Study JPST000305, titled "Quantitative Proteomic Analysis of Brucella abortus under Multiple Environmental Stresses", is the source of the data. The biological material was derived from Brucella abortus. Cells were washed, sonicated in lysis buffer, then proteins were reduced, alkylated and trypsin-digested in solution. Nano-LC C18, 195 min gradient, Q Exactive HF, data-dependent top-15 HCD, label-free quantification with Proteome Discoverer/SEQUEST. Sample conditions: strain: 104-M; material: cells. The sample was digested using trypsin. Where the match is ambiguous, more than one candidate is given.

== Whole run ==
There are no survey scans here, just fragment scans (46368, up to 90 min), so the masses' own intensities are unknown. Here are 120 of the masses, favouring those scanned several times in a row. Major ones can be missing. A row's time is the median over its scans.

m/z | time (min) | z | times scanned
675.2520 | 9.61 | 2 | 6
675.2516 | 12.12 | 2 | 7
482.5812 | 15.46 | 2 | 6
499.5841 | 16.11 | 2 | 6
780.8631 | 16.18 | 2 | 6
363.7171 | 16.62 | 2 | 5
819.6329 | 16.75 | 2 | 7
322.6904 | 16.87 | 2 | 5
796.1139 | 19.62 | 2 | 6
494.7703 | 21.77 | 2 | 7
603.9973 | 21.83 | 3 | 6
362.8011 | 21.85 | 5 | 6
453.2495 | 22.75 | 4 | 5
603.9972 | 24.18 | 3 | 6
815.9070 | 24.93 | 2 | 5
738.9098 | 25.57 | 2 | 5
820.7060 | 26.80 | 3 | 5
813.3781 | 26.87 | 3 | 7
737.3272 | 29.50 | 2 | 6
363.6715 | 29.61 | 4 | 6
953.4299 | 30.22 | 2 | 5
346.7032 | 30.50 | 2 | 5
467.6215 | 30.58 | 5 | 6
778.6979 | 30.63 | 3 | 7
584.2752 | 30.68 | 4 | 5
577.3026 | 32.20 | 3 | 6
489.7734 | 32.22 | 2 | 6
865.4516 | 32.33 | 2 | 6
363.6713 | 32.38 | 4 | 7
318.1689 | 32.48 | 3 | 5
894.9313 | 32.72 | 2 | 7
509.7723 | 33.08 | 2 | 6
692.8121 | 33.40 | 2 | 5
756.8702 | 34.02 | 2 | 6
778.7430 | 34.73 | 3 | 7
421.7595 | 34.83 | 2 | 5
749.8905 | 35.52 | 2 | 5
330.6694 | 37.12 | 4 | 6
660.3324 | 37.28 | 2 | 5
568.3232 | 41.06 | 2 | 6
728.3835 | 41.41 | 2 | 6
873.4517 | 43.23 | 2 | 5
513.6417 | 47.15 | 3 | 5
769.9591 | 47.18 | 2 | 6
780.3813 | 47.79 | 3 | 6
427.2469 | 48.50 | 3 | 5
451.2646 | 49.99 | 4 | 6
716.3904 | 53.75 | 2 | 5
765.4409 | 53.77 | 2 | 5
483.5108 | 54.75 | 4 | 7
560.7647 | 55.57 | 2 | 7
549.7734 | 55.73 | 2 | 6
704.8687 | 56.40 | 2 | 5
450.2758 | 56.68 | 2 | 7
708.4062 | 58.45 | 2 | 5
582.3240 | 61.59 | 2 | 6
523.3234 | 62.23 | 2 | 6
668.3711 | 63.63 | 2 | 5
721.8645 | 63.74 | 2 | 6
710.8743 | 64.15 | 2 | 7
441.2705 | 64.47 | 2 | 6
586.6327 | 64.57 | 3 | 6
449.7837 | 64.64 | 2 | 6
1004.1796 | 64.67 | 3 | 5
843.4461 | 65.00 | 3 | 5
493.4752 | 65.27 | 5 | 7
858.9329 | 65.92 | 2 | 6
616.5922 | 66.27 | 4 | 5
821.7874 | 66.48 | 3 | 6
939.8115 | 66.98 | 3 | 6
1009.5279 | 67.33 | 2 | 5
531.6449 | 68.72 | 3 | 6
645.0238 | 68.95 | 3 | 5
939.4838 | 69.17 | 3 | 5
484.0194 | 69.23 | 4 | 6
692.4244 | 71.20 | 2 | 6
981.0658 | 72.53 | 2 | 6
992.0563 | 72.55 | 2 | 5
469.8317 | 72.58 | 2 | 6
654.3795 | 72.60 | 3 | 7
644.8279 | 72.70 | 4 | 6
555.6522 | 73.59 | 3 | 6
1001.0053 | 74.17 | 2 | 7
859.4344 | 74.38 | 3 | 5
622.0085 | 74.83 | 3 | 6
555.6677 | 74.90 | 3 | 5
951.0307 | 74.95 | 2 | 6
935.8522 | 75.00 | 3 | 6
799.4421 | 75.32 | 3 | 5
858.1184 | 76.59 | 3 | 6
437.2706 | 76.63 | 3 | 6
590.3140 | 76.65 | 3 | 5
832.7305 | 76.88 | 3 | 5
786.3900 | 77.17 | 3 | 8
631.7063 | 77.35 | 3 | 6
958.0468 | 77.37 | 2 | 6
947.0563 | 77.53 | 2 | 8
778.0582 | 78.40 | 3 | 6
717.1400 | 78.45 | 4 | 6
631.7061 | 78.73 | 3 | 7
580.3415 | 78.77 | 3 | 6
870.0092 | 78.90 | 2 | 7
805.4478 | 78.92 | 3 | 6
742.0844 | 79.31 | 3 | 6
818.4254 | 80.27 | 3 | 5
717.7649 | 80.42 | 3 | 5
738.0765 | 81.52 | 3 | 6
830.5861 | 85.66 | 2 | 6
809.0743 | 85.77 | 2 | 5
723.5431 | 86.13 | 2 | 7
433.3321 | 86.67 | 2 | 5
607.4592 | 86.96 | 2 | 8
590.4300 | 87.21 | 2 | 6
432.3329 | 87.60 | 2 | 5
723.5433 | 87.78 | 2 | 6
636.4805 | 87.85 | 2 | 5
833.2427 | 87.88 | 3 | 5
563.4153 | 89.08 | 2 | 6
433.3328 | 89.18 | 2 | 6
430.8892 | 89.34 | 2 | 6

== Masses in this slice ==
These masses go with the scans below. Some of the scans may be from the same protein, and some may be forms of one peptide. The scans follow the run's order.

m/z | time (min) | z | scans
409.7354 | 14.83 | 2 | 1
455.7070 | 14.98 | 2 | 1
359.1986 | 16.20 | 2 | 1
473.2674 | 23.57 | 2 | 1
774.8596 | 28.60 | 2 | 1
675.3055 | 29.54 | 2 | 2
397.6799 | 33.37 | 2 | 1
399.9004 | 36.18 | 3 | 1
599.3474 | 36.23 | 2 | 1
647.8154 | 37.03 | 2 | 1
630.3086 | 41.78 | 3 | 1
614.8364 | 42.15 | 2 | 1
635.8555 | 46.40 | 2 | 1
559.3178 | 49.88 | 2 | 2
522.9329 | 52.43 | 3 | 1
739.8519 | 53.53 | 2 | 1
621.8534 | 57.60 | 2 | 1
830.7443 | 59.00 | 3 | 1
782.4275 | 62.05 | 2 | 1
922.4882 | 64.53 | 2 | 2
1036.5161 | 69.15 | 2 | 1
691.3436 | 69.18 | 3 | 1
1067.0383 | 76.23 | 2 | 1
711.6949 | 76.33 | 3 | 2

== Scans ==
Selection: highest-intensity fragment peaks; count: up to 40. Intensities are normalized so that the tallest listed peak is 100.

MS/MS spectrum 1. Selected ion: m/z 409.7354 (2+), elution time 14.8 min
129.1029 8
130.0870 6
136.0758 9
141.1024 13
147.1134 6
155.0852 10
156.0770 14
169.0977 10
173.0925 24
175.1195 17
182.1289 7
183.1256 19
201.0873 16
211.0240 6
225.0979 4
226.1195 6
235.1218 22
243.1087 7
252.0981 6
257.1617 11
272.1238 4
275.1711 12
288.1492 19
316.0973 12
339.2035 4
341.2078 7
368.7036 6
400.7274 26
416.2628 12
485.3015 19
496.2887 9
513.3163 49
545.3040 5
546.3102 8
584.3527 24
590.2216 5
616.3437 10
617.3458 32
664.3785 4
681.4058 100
Fragment annotation:
ion	m/z
y1 +R	175.1195
y3 +QL	416.2628
y4 +P	513.3163
y4²⁺	257.1617
y5 +A	584.3527
y6 +P	681.4058
y6²⁺	341.2078
b2 +HP	235.1218
y4-NH3	496.2887
y6-NH3	664.3785
b3-H2O	288.1492
precursor-H2O²⁺	400.7274
internal-PA-CO	141.1024
internal-PA	169.0977
internal-PQ	226.1195
internal-PQL	339.2035
Call: HPAPQLR
Estimated confidence: very strong, 99%
Other possibilities: none
Source protein: YncI copper-binding domain-containing protein (BruAb1_0054, Q57FW2)

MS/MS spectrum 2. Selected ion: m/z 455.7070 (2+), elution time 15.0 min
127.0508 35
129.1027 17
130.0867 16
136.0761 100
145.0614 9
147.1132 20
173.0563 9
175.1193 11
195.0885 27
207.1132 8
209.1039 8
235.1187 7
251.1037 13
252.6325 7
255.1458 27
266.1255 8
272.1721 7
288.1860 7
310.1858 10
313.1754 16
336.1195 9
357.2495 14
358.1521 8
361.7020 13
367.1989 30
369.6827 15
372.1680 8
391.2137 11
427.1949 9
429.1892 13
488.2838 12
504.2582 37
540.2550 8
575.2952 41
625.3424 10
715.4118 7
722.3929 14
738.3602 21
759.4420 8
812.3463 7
Fragment annotation:
ion	m/z
y1 +K	147.1132
y3 +GY	367.1989
y4 +H	504.2582
y4²⁺	252.6325
y5 +A	575.2952
y6 +Y	738.3602
y6²⁺	369.6827
y7²⁺ +D	427.1949
b2 +GD	173.0563
b3 +Y	336.1195
y1-H2O	129.1027
y1-NH3	130.0867
a2	145.0614
internal-HG	195.0885
internal-AH	209.1039
internal-AHG	266.1255
internal-HGY	358.1521
internal-YAH	372.1680
internal-YAHG	429.1892
imm(Y)	136.0761
Call: GDYAHGYK
Estimated confidence: very strong, 99%
Other possibilities: none
Source protein: YncI copper-binding domain-containing protein (BruAb1_0054, Q57FW2)

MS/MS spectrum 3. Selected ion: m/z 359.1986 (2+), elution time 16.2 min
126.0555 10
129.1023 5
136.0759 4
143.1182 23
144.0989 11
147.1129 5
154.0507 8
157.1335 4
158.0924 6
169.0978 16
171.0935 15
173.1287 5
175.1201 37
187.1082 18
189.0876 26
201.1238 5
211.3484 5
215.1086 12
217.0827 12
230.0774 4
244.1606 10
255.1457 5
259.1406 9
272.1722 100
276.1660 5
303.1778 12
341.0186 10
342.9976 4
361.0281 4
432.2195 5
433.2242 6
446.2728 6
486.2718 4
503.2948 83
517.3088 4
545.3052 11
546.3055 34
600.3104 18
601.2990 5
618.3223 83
Fragment annotation:
ion	m/z
y1 +R	175.1201
y2 +T	276.1660
y4 +GL	446.2728
y5 +G	503.2948
y6 +D	618.3223
y1-NH3	158.0924
y2-NH3	259.1406
y5-NH3	486.2718
y6-H2O	600.3104
y6-NH3	601.2990
a2	187.1082
internal-DGG	230.0774
Call: VDGGLTR
Estimated confidence: very strong, 99%
Other possibilities: none
Source protein: Oxidoreductase, short-chain dehydrogenase/reductase family (BruAb1_0734, Q57E26)

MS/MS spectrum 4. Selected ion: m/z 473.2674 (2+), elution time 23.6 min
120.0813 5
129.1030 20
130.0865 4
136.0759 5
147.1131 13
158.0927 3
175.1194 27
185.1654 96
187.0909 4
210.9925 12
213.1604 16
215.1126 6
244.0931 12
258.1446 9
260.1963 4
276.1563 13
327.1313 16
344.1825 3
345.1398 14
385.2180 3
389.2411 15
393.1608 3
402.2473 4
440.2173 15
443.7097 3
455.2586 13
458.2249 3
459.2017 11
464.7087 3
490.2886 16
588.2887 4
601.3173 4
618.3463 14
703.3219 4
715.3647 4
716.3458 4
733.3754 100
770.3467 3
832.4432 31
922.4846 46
Fragment annotation:
ion	m/z
y1 +K	147.1131
y2 +E	276.1563
y3 +L	389.2411
y4 +T	490.2886
y5 +Q	618.3463
y6 +D	733.3754
y7 +V	832.4432
b2 +LV	213.1604
y1-H2O	129.1030
y1-NH3	130.0865
y2-H2O	258.1446
y5-NH3	601.3173
y6-H2O	715.3647
y6-NH3	716.3458
a2	185.1654
internal-DQ	244.0931
internal-DQT-H2O	327.1313
internal-TLE	344.1825
internal-DQT	345.1398
internal-DQTL	458.2249
Call: LVDQTLEK
Estimated confidence: very strong, 99%
Other possibilities: none
Source protein: Oxidoreductase, short-chain dehydrogenase/reductase family (BruAb1_0734, Q57E26)

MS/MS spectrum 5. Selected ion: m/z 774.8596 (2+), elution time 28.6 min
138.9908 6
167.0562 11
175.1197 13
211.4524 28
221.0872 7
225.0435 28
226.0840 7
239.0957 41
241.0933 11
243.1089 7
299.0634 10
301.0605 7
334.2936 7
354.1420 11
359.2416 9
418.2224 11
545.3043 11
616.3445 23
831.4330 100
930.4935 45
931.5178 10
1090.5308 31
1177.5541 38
Fragment annotation:
ion	m/z
y1 +R	175.1197
y3 +AI	359.2416
y5 +GE	545.3043
y6 +A	616.3445
y9 +GSA	831.4330
y10 +V	930.4935
y11 +C[Carbamidomethyl]	1090.5308
y12 +S	1177.5541
b2-H2O	226.0840
b3-H2O	354.1420
internal-NQ	243.1089
Call: ENQSC[Carbamidomethyl]VGSAAGEAIR
Estimated confidence: very strong, 99%
Other possibilities: none
Source protein: Transcriptional regulator, DeoR family (BruAb2_0142, Q579U6)

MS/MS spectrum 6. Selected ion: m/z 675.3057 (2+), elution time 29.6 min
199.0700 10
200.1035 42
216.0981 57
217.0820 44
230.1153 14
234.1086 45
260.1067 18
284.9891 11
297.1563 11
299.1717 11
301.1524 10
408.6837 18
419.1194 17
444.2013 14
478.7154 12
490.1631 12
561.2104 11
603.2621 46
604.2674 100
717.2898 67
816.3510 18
Fragment annotation:
ion	m/z
y2 +QS	234.1086
b2 +VC[Carbamidomethyl]	260.1067
b7	717.2898
b8 +V	816.3510
y2-H2O	216.0981
y2-NH3	217.0820
internal-AQ	200.1035
internal-ASA	230.1153
internal-AAGV	299.1717
internal-ASAA	301.1524
internal-C[Carbamidomethyl]EEA	490.1631
Call: VC[Carbamidomethyl]EEAAGVASAAQS
Estimated confidence: strong, 90%
Other possibilities: none
Source protein: Uncharacterized protein (BruAb2_0857, Q577D6)

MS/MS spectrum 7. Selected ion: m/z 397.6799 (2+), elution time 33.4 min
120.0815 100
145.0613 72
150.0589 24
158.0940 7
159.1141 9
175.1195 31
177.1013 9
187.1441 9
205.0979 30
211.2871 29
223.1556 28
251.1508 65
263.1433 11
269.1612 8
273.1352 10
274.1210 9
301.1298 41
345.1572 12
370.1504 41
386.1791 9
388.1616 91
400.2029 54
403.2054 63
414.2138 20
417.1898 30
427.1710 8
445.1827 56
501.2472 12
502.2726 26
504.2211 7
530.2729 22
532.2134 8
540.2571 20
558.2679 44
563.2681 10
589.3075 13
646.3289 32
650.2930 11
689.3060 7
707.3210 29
Fragment annotation:
ion	m/z
y1 +M	150.0589
y2 +L	263.1433
y3 +H	400.2029
y4 +Y	563.2681
y5 +S	650.2930
y6 +G	707.3210
b2 +SG	145.0613
b5 +SYH	532.2134
y6-H2O	689.3060
y6-H2O²⁺	345.1572
a5	504.2211
internal-SYH-H2O	370.1504
internal-SYH	388.1616
internal-YHL	414.2138
internal-GSYH	445.1827
internal-SYHL	501.2472
Call: SGSYHLM
Estimated confidence: very strong, 99%
Other possibilities: none
Source protein: YncI copper-binding domain-containing protein (BruAb1_0054, Q57FW2)

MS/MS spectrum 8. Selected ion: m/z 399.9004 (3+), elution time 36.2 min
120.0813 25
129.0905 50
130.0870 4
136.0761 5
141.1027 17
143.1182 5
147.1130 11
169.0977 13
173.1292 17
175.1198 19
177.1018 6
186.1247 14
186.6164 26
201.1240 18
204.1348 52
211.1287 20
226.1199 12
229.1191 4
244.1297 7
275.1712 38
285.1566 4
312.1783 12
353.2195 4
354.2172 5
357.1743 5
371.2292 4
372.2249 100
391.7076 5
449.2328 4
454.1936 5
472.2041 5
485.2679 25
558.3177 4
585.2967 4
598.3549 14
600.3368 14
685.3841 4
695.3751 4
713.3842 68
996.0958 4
Fragment annotation:
ion	m/z
y1 +K	147.1130
y2 +G	204.1348
y3 +A	275.1712
y4 +P	372.2249
y4²⁺	186.6164
y6 +DL	600.3368
b3 +KLE	371.2292
b5 +GG	485.2679
b6 +L	598.3549
b7 +D	713.3842
y1-NH3	130.0870
y2-H2O	186.1247
y4-H2O	354.2172
b3-H2O	353.2195
b7-H2O	695.3751
a7	685.3841
internal-PA-CO	141.1027
internal-PA	169.0977
internal-LD-CO	201.1240
internal-PAG	226.1199
internal-LD	229.1191
Call: KLEGGLDLPAGK
Estimated confidence: very strong, 99%
Other possibilities: none
Source protein: YncI copper-binding domain-containing protein (BruAb1_0054, Q57FW2)

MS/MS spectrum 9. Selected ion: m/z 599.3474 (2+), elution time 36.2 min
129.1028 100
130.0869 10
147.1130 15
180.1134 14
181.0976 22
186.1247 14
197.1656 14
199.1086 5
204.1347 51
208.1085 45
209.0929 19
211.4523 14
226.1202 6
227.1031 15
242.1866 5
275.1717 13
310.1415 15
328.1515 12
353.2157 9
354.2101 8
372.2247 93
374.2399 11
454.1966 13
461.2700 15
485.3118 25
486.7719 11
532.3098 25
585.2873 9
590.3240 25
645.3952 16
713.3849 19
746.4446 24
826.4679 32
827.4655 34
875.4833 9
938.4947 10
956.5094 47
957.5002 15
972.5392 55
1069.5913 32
Same neutral mass as scan 8, at another charge and at about the same time. The peaks in common include that scan's b7, y1, y2, y3 and y4.
Fragment annotation:
ion	m/z
y1 +K	147.1130
y2 +G	204.1347
y3 +A	275.1717
y4 +P	372.2247
y5 +L	485.3118
y9	827.4655
y10 +E	956.5094
y11 +L	1069.5913
b2 +KL	242.1866
b7	713.3849
b8 +L	826.4679
y1-H2O	129.1028
y1-NH3	130.0869
y2-H2O	186.1247
y10-H2O	938.4947
b3-H2O	353.2157
Call: KLEGGLDLPAGK
Estimated confidence: very strong, 99%
Other possibilities: none
Source protein: YncI copper-binding domain-containing protein (BruAb1_0054, Q57FW2)
Looks chimeric with: QPPETIASGLGK, 2+, precursor 599.33. Ions: b2 226.1202, y4 374.2399, y5 461.2700, y6 532.3098, y7 645.3952, y8 746.4446, y9 875.4833, y10 972.5392

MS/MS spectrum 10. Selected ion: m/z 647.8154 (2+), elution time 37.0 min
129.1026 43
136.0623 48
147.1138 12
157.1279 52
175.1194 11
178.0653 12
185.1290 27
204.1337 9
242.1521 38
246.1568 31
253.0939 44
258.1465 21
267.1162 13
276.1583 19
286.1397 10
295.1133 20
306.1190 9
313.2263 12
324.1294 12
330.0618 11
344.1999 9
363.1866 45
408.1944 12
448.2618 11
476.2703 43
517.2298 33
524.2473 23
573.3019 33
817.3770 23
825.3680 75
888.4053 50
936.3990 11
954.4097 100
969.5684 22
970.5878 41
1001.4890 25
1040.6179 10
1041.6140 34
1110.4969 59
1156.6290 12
Fragment annotation:
ion	m/z
y1 +R	175.1194
y7	825.3680
y8 +E	954.4097
y10 +GV	1110.4969
b2 +AL	185.1290
b3 +G	242.1521
y8-H2O	936.3990
internal-GVE	286.1397
Call: ALGVEGGQMNYR
Estimated confidence: strong, 90%
Other possibilities: none
Source protein: Cobyric acid synthase (cobQ, Q57CI7)
Looks chimeric with: M[Oxidation]FLAEDTPEAR, 2+, precursor 648.30. Ions: y2 246.1568, b2 295.1133, b3 408.1944, y5 573.3019, y8 888.4053, y9 1001.4890

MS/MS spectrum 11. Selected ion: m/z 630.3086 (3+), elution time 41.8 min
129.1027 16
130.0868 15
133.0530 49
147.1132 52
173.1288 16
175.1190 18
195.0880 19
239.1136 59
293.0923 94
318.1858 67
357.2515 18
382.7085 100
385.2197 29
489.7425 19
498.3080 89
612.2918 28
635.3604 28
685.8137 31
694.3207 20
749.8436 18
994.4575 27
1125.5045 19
Fragment annotation:
ion	m/z
y1 +K	147.1132
y8	994.4575
y9 +M	1125.5045
b3 +RVE	385.2197
b4 +I	498.3080
b5 +H	635.3604
b5²⁺	318.1858
b6²⁺ +E	382.7085
b11²⁺	685.8137
b12²⁺ +Q	749.8436
y1-H2O	129.1027
y1-NH3	130.0868
b8-H2O²⁺	489.7425
Call: RVEIHEMTMQDQIMK
Estimated confidence: very strong, 99%
Other possibilities: none
Source protein: YncI copper-binding domain-containing protein (BruAb1_0054, Q57FW2)

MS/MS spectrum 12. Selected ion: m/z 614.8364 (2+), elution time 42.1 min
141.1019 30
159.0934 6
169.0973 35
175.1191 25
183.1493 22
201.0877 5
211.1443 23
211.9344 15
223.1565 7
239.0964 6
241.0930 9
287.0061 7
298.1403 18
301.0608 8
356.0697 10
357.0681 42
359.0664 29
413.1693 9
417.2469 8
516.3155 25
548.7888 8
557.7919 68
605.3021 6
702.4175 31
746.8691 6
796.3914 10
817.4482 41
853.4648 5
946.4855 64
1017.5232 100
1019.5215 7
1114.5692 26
Fragment annotation:
ion	m/z
y1 +R	175.1191
y3 +LE	417.2469
y4 +V	516.3155
y6 +SV	702.4175
y7 +D	817.4482
y8 +E	946.4855
y9 +A	1017.5232
y10 +P	1114.5692
y10²⁺	557.7919
b2 +LP	211.1443
y10-H2O²⁺	548.7888
a2	183.1493
internal-PA-CO	141.1019
internal-PA	169.0973
internal-AE	201.0877
internal-PAE	298.1403
internal-PAED	413.1693
Call: LPAEDSVVLER with an M+1 precursor
Estimated confidence: very strong, 99%
Other possibilities: none
Source protein: Cobyric acid synthase (cobQ, Q57CI7)

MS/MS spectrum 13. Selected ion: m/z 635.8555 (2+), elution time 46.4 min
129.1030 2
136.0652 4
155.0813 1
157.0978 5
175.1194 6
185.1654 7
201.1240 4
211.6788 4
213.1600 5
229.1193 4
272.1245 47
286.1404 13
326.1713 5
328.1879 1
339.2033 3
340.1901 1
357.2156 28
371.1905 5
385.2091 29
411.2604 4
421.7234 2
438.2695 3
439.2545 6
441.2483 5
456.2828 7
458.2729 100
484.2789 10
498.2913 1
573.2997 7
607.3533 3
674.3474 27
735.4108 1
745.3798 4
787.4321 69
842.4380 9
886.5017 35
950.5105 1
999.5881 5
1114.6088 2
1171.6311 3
Fragment annotation:
ion	m/z
y1 +R	175.1194
y4 +PSV	458.2729
y5 +D	573.2997
y6 +T	674.3474
y7 +I	787.4321
y8 +V	886.5017
y9 +L	999.5881
y10 +D	1114.6088
y11 +G	1171.6311
b2 +VG	157.0978
b3 +D	272.1245
b4 +L	385.2091
b5 +V	484.2789
y4-NH3	441.2483
a2	129.1030
a4	357.2156
a5	456.2828
internal-LV-CO	185.1654
internal-DL-CO	201.1240
internal-LV	213.1600
internal-DL	229.1193
internal-GDL	286.1404
internal-DLV	328.1879
Call: VGDLVITDPSVR
Estimated confidence: very strong, 99%
Other possibilities: none
Source protein: YncI copper-binding domain-containing protein (BruAb1_0054, Q57FW2)

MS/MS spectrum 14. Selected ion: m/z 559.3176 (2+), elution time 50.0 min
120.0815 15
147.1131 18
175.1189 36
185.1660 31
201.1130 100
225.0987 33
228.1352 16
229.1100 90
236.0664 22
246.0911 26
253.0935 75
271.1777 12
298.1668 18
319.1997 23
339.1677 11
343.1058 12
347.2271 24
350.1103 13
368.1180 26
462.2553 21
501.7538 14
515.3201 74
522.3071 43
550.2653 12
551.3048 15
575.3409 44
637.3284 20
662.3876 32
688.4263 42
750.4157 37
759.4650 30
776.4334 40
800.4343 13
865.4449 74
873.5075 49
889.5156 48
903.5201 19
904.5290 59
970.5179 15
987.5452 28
Fragment annotation:
ion	m/z
y1 +K	147.1131
y3 +TA	319.1997
y5 +PV	515.3201
y6 +F	662.3876
y7 +N	776.4334
y8 +I	889.5156
imm(F)	120.0815
Call: VEINFPVTAK
Estimated confidence: very strong, 99%
Other possibilities: none
Source protein: YncI copper-binding domain-containing protein (BruAb1_0054, Q57FW2)
Looks chimeric with: MNNALLDSIK, 2+, precursor 559.80. Ions: b2 246.0911, y3 347.2271, y4 462.2553, y5 575.3409, y6 688.4263, y7 759.4650, y8 873.5075, y9 987.5452

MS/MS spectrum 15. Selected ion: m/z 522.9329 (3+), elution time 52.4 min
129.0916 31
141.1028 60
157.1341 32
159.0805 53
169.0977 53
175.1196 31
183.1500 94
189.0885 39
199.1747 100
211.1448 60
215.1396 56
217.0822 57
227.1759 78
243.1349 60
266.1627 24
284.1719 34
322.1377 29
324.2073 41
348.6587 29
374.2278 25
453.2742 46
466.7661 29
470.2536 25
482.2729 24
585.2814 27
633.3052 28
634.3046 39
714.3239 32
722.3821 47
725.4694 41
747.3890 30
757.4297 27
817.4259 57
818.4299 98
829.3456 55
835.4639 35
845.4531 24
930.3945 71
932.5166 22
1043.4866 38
Fragment annotation:
ion	m/z
y2 +HK	284.1719
y3 +W	470.2536
y4 +D	585.2814
y5 +E	714.3239
y6 +D	829.3456
y7 +T	930.3945
y8 +I	1043.4866
b2 +AP	169.0977
y2-H2O	266.1627
y5-H2O²⁺	348.6587
y10-H2O²⁺	634.3046
b8-H2O	835.4639
a2	141.1028
internal-PILE	453.2742
Call: APILEITDEDWHK
Estimated confidence: very strong, 99%
Other possibilities: none
Source protein: Oxidoreductase, short-chain dehydrogenase/reductase family (BruAb1_0734, Q57E26)

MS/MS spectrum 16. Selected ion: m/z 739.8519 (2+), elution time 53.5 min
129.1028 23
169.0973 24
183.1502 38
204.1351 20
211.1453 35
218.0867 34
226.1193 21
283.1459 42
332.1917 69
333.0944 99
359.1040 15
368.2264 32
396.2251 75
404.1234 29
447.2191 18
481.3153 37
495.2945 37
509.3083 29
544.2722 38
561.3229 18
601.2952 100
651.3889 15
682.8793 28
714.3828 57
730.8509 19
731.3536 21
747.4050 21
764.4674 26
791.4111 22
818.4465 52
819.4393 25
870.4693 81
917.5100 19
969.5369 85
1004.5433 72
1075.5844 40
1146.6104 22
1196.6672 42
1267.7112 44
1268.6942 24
Fragment annotation:
ion	m/z
y5	561.3229
y6 +W	747.4050
y7 +A	818.4465
y8 +V	917.5100
y9 +S	1004.5433
y10 +A	1075.5844
y11 +A	1146.6104
b4	404.1234
y1-H2O	129.1028
precursor-H2O²⁺	730.8509
precursor-H2O²⁺ iso1	731.3536
Call: C[Carbamidomethyl]GDAASVAWTEIAK
Estimated confidence: very strong, 99%
Other possibilities: none
Source protein: YncI copper-binding domain-containing protein (BruAb1_0054, Q57FW2)

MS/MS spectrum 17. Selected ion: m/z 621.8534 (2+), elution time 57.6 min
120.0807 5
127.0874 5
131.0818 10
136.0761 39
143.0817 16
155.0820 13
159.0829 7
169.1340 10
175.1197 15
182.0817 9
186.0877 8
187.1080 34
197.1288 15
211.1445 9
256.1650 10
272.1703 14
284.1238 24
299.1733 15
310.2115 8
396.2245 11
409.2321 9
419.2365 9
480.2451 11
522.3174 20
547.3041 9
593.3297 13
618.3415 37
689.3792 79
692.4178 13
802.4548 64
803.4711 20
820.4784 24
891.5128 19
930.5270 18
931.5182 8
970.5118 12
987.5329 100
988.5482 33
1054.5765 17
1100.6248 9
Fragment annotation:
ion	m/z
y1 +R	175.1197
y3 +MI	419.2365
y4 +Q	547.3041
y5 +A	618.3415
y6 +A	689.3792
y7 +L	802.4548
y8 +Q	930.5270
y9 +G	987.5329
y10 +I	1100.6248
b2 +AA	143.0817
b3 +I	256.1650
y9-NH3	970.5118
internal-GQ	186.0877
internal-IGQ	299.1733
Call: AAIGQLAAQMIR
Estimated confidence: very strong, 99%
Other possibilities: none
Source protein: Transcriptional regulator, DeoR family (BruAb2_0142, Q579U6)
Looks chimeric with: DVPGEPVIYAGAGIIHPR, 3+, precursor 621.01. Ions: y2 272.1703, y3 409.2321, y4 522.3174, y6 692.4178, y8 820.4784, y9 891.5128, y10 1054.5765

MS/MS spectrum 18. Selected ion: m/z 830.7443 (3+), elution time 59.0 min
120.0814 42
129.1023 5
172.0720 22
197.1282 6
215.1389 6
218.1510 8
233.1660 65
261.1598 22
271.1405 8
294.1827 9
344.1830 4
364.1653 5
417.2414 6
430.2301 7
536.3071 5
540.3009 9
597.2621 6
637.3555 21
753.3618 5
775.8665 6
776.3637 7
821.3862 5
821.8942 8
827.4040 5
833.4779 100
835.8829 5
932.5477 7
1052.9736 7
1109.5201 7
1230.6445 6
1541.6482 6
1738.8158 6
Fragment annotation:
ion	m/z
y2 +FK	294.1827
y4 +LE	536.3071
y5 +T	637.3555
y7 +PV	833.4779
y7²⁺	417.2414
y8 +V	932.5477
b2 +FI	261.1598
b6	753.3618
y1-H2O	129.1023
a2	233.1660
internal-VP	197.1282
internal-TL	215.1389
internal-TLE	344.1830
internal-PVTLE	540.3009
imm(F)	120.0814
Call: FIEPEHPYEEGETVPVTLEFK
Estimated confidence: strong, 90%
Other possibilities: none
Source protein: YncI copper-binding domain-containing protein (BruAb1_0054, Q57FW2)

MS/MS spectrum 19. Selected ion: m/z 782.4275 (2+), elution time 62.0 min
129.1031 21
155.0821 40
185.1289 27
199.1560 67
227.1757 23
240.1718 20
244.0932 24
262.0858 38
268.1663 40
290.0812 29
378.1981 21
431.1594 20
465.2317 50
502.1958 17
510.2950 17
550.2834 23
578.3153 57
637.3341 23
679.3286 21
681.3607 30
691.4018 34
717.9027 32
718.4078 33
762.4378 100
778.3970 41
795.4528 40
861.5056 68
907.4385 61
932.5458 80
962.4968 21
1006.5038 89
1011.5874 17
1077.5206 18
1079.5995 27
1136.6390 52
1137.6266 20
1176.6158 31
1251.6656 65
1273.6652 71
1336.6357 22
Fragment annotation:
ion	m/z
y4	378.1981
y5 +S	465.2317
y6 +L	578.3153
y7 +I	691.4018
y8 +A	762.4378
y9 +V	861.5056
y10 +A	932.5458
y11 +F	1079.5995
y12 +G	1136.6390
y13 +D	1251.6656
b2 +LA	185.1289
b13	1273.6652
y1-H2O	129.1031
y14-H2O²⁺	681.3607
internal-IL	227.1757
internal-QD	244.0932
Call: LAQDGFAVAILSSSGK
Estimated confidence: very strong, 99%
Other possibilities: none
Source protein: Oxidoreductase, short-chain dehydrogenase/reductase family (BruAb1_0734, Q57E26)

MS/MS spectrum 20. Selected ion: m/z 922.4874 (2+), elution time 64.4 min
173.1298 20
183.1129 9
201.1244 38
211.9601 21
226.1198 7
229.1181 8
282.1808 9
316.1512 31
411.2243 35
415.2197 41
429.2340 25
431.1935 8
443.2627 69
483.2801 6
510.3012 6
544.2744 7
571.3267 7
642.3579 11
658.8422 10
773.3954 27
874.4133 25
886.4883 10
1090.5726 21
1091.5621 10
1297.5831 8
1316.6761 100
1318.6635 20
Fragment annotation:
ion	m/z
y4	443.2627
y5 +Q	571.3267
y6 +A	642.3579
y7 +M	773.3954
y8 +I	886.4883
y10 +GF	1090.5726
y12 +PE	1316.6761
y12²⁺	658.8422
b2 +VT	201.1244
b4 +VD	415.2197
b2-H2O	183.1129
b3-H2O	282.1808
b5-H2O	510.3012
a2	173.1298
internal-QP	226.1198
internal-DL	229.1181
internal-TVD	316.1512
internal-TVDL	429.2340
internal-PEGF	431.1935
Call: VTVDLPEGFIMAQPQAK
Estimated confidence: very strong, 99%
Other possibilities: none
Source protein: YncI copper-binding domain-containing protein (BruAb1_0054, Q57FW2)

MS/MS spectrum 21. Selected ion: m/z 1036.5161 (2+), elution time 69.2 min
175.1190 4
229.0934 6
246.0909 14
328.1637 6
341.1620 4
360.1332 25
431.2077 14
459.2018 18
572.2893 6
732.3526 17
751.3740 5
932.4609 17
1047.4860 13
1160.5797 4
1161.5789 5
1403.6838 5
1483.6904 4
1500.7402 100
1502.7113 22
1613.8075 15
Fragment annotation:
ion	m/z
y1 +R	175.1190
y6	732.3526
y8 +SL	932.4609
y9 +D	1047.4860
y10 +I	1160.5797
y12 +GW	1403.6838
y13 +P	1500.7402
y14 +L	1613.8075
b2 +MN	246.0909
b3 +N	360.1332
b4 +V	459.2018
b5 +L	572.2893
y13-NH3	1483.6904
a4	431.2077
internal-NN	229.0934
internal-NNV	328.1637
internal-PGW	341.1620
Call: MNNVLPGWIDSLPTTEER
Estimated confidence: very strong, 99%
Other possibilities: none
Source protein: Oxidoreductase, short-chain dehydrogenase/reductase family (BruAb1_0734, Q57E26)

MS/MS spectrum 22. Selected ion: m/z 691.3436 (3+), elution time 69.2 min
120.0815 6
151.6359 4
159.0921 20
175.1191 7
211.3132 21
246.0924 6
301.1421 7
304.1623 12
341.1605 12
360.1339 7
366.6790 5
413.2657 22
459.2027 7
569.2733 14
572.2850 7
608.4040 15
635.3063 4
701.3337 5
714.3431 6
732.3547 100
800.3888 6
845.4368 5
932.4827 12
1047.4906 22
Same neutral mass as scan 21, at another charge and at about the same time. The peaks in common include scan 21's b2, b3, b4, b5, y1, y6 and y9.
Fragment annotation:
ion	m/z
y1 +R	175.1191
y2 +E	304.1623
y5 +TTE	635.3063
y6 +P	732.3547
y6²⁺	366.6790
y7 +L	845.4368
y8 +S	932.4827
y9 +D	1047.4906
b2 +MN	246.0924
b3 +N	360.1339
b4 +V	459.2027
b5 +L	572.2850
y6-H2O	714.3431
internal-PGW	341.1605
internal-PGWID	569.2733
imm(W)	159.0921
Call: MNNVLPGWIDSLPTTEER
Estimated confidence: very strong, 99%
Other possibilities: none
Source protein: Oxidoreductase, short-chain dehydrogenase/reductase family (BruAb1_0734, Q57E26)

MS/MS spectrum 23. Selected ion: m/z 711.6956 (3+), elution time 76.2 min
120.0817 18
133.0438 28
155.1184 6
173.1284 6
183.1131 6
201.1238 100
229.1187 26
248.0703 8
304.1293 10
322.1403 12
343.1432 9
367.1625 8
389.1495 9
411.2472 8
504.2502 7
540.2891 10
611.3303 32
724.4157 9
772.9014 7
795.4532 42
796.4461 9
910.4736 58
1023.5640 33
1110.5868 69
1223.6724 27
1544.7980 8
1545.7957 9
Fragment annotation:
ion	m/z
y3 +HVR	411.2472
y4 +E	540.2891
y5 +A	611.3303
y6 +L	724.4157
y7 +A	795.4532
y8 +D	910.4736
y9 +L	1023.5640
y10 +S	1110.5868
y11 +L	1223.6724
y14 +SSF	1544.7980
y14²⁺	772.9014
b2 +DI	229.1187
b3 +C[Carbamidomethyl]	389.1495
a2	201.1238
internal-C[Carbamidomethyl]S	248.0703
internal-SSF-H2O	304.1293
internal-SSF	322.1403
imm(F)	120.0817
imm(C(cam))	133.0438
y14 iso1	1545.7957
Call: DIC[Carbamidomethyl]SISSFLSLDALAEHVR
Estimated confidence: very strong, 99%
Other possibilities: none
Source protein: Uncharacterized protein (BruAb2_0857, Q577D6)

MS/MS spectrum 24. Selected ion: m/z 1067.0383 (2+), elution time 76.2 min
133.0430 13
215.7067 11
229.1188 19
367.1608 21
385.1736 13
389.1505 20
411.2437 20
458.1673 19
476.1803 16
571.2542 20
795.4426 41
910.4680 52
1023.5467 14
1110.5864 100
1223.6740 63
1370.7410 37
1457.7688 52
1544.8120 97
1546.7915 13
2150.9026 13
Same neutral mass as scan 23, in a different charge state and at about the same time. The peaks in common include that scan's b3, y3, y7, y8, y9, y10, y11 and y14.
Fragment annotation:
ion	m/z
y3 +HVR	411.2437
y7	795.4426
y8 +D	910.4680
y9 +L	1023.5467
y10 +S	1110.5864
y11 +L	1223.6740
y12 +F	1370.7410
y13 +S	1457.7688
y14 +S	1544.8120
b2 +DI	229.1188
b3 +C[Carbamidomethyl]	389.1505
b4 +S	476.1803
b4-H2O	458.1673
b5-H2O	571.2542
imm(C(cam))	133.0430
Call: DIC[Carbamidomethyl]SISSFLSLDALAEHVR
Estimated confidence: very strong, 99%
Other possibilities: none
Source protein: Uncharacterized protein (BruAb2_0857, Q577D6)

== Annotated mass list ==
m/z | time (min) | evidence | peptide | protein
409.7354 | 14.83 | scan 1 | HPAPQLR | YncI copper-binding domain-containing protein (Q57FW2)
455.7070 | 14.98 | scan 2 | GDYAHGYK | YncI copper-binding domain-containing protein (Q57FW2)
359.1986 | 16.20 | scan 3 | VDGGLTR | Oxidoreductase, short-chain dehydrogenase/reductase family (Q57E26)
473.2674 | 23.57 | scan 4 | LVDQTLEK | Oxidoreductase, short-chain dehydrogenase/reductase family (Q57E26)
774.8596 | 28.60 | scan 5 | ENQSC[Carbamidomethyl]VGSAAGEAIR | Transcriptional regulator, DeoR family (Q579U6)
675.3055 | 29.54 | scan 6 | VC[Carbamidomethyl]EEAAGVASAAQS | Uncharacterized protein (Q577D6)
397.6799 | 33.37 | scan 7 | SGSYHLM | YncI copper-binding domain-containing protein (Q57FW2)
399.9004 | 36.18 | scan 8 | KLEGGLDLPAGK | YncI copper-binding domain-containing protein (Q57FW2)
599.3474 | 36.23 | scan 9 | KLEGGLDLPAGK | YncI copper-binding domain-containing protein (Q57FW2)
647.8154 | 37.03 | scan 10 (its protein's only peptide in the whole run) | ALGVEGGQMNYR | cobQ (rests on one peptide)
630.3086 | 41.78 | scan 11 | RVEIHEMTMQDQIMK | YncI copper-binding domain-containing protein (Q57FW2)
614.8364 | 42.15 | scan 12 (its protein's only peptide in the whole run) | LPAEDSVVLER with an M+1 precursor | cobQ (rests on one peptide)
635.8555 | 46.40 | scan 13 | VGDLVITDPSVR | YncI copper-binding domain-containing protein (Q57FW2)
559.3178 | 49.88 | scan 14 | VEINFPVTAK | YncI copper-binding domain-containing protein (Q57FW2)
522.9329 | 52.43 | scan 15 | APILEITDEDWHK | Oxidoreductase, short-chain dehydrogenase/reductase family (Q57E26)
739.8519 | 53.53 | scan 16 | C[Carbamidomethyl]GDAASVAWTEIAK | YncI copper-binding domain-containing protein (Q57FW2)
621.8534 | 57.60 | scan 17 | AAIGQLAAQMIR | Transcriptional regulator, DeoR family (Q579U6)
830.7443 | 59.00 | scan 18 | FIEPEHPYEEGETVPVTLEFK | YncI copper-binding domain-containing protein (Q57FW2)
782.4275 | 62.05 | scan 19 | LAQDGFAVAILSSSGK | Oxidoreductase, short-chain dehydrogenase/reductase family (Q57E26)
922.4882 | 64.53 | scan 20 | VTVDLPEGFIMAQPQAK | YncI copper-binding domain-containing protein (Q57FW2)
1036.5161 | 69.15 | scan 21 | MNNVLPGWIDSLPTTEER | Oxidoreductase, short-chain dehydrogenase/reductase family (Q57E26)
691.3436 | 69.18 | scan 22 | MNNVLPGWIDSLPTTEER | Oxidoreductase, short-chain dehydrogenase/reductase family (Q57E26)
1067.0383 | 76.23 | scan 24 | DIC[Carbamidomethyl]SISSFLSLDALAEHVR | Uncharacterized protein (Q577D6)
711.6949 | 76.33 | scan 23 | DIC[Carbamidomethyl]SISSFLSLDALAEHVR | Uncharacterized protein (Q577D6)

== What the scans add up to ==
- Scans 1, 2, 7, 8, 9, 11, 13, 14, 16, 18 and 20: 10 peptides of YncI copper-binding domain-containing protein (BruAb1_0054, Q57FW2). These scans cover residues 58-74, 84-91, 142-155, 165-171, 200-211, 246-260, 263-274, 280-307 and 312-321 of its 334 residues.
- Scans 3, 4, 15, 19, 21 and 22: 5 peptides of Oxidoreductase, short-chain dehydrogenase/reductase family (BruAb1_0734, Q57E26). These scans cover residues 24-39, 65-72, 89-101, 172-189 and 226-232 of its 234 residues.
- Scans 5 and 17: 2 peptides of Transcriptional regulator, DeoR family (BruAb2_0142, Q579U6). These scans cover residues 80-91 and 148-162 of its 263 residues.
- Scans 6, 23 and 24: 2 peptides of Uncharacterized protein (BruAb2_0857, Q577D6). These scans cover residues 23-55 of its 55 residues.
- Scans 10 and 12: 2 peptides of Cobyric acid synthase (cobQ, Q57CI7). These scans cover residues 233-243 and 445-456 of its 483 residues.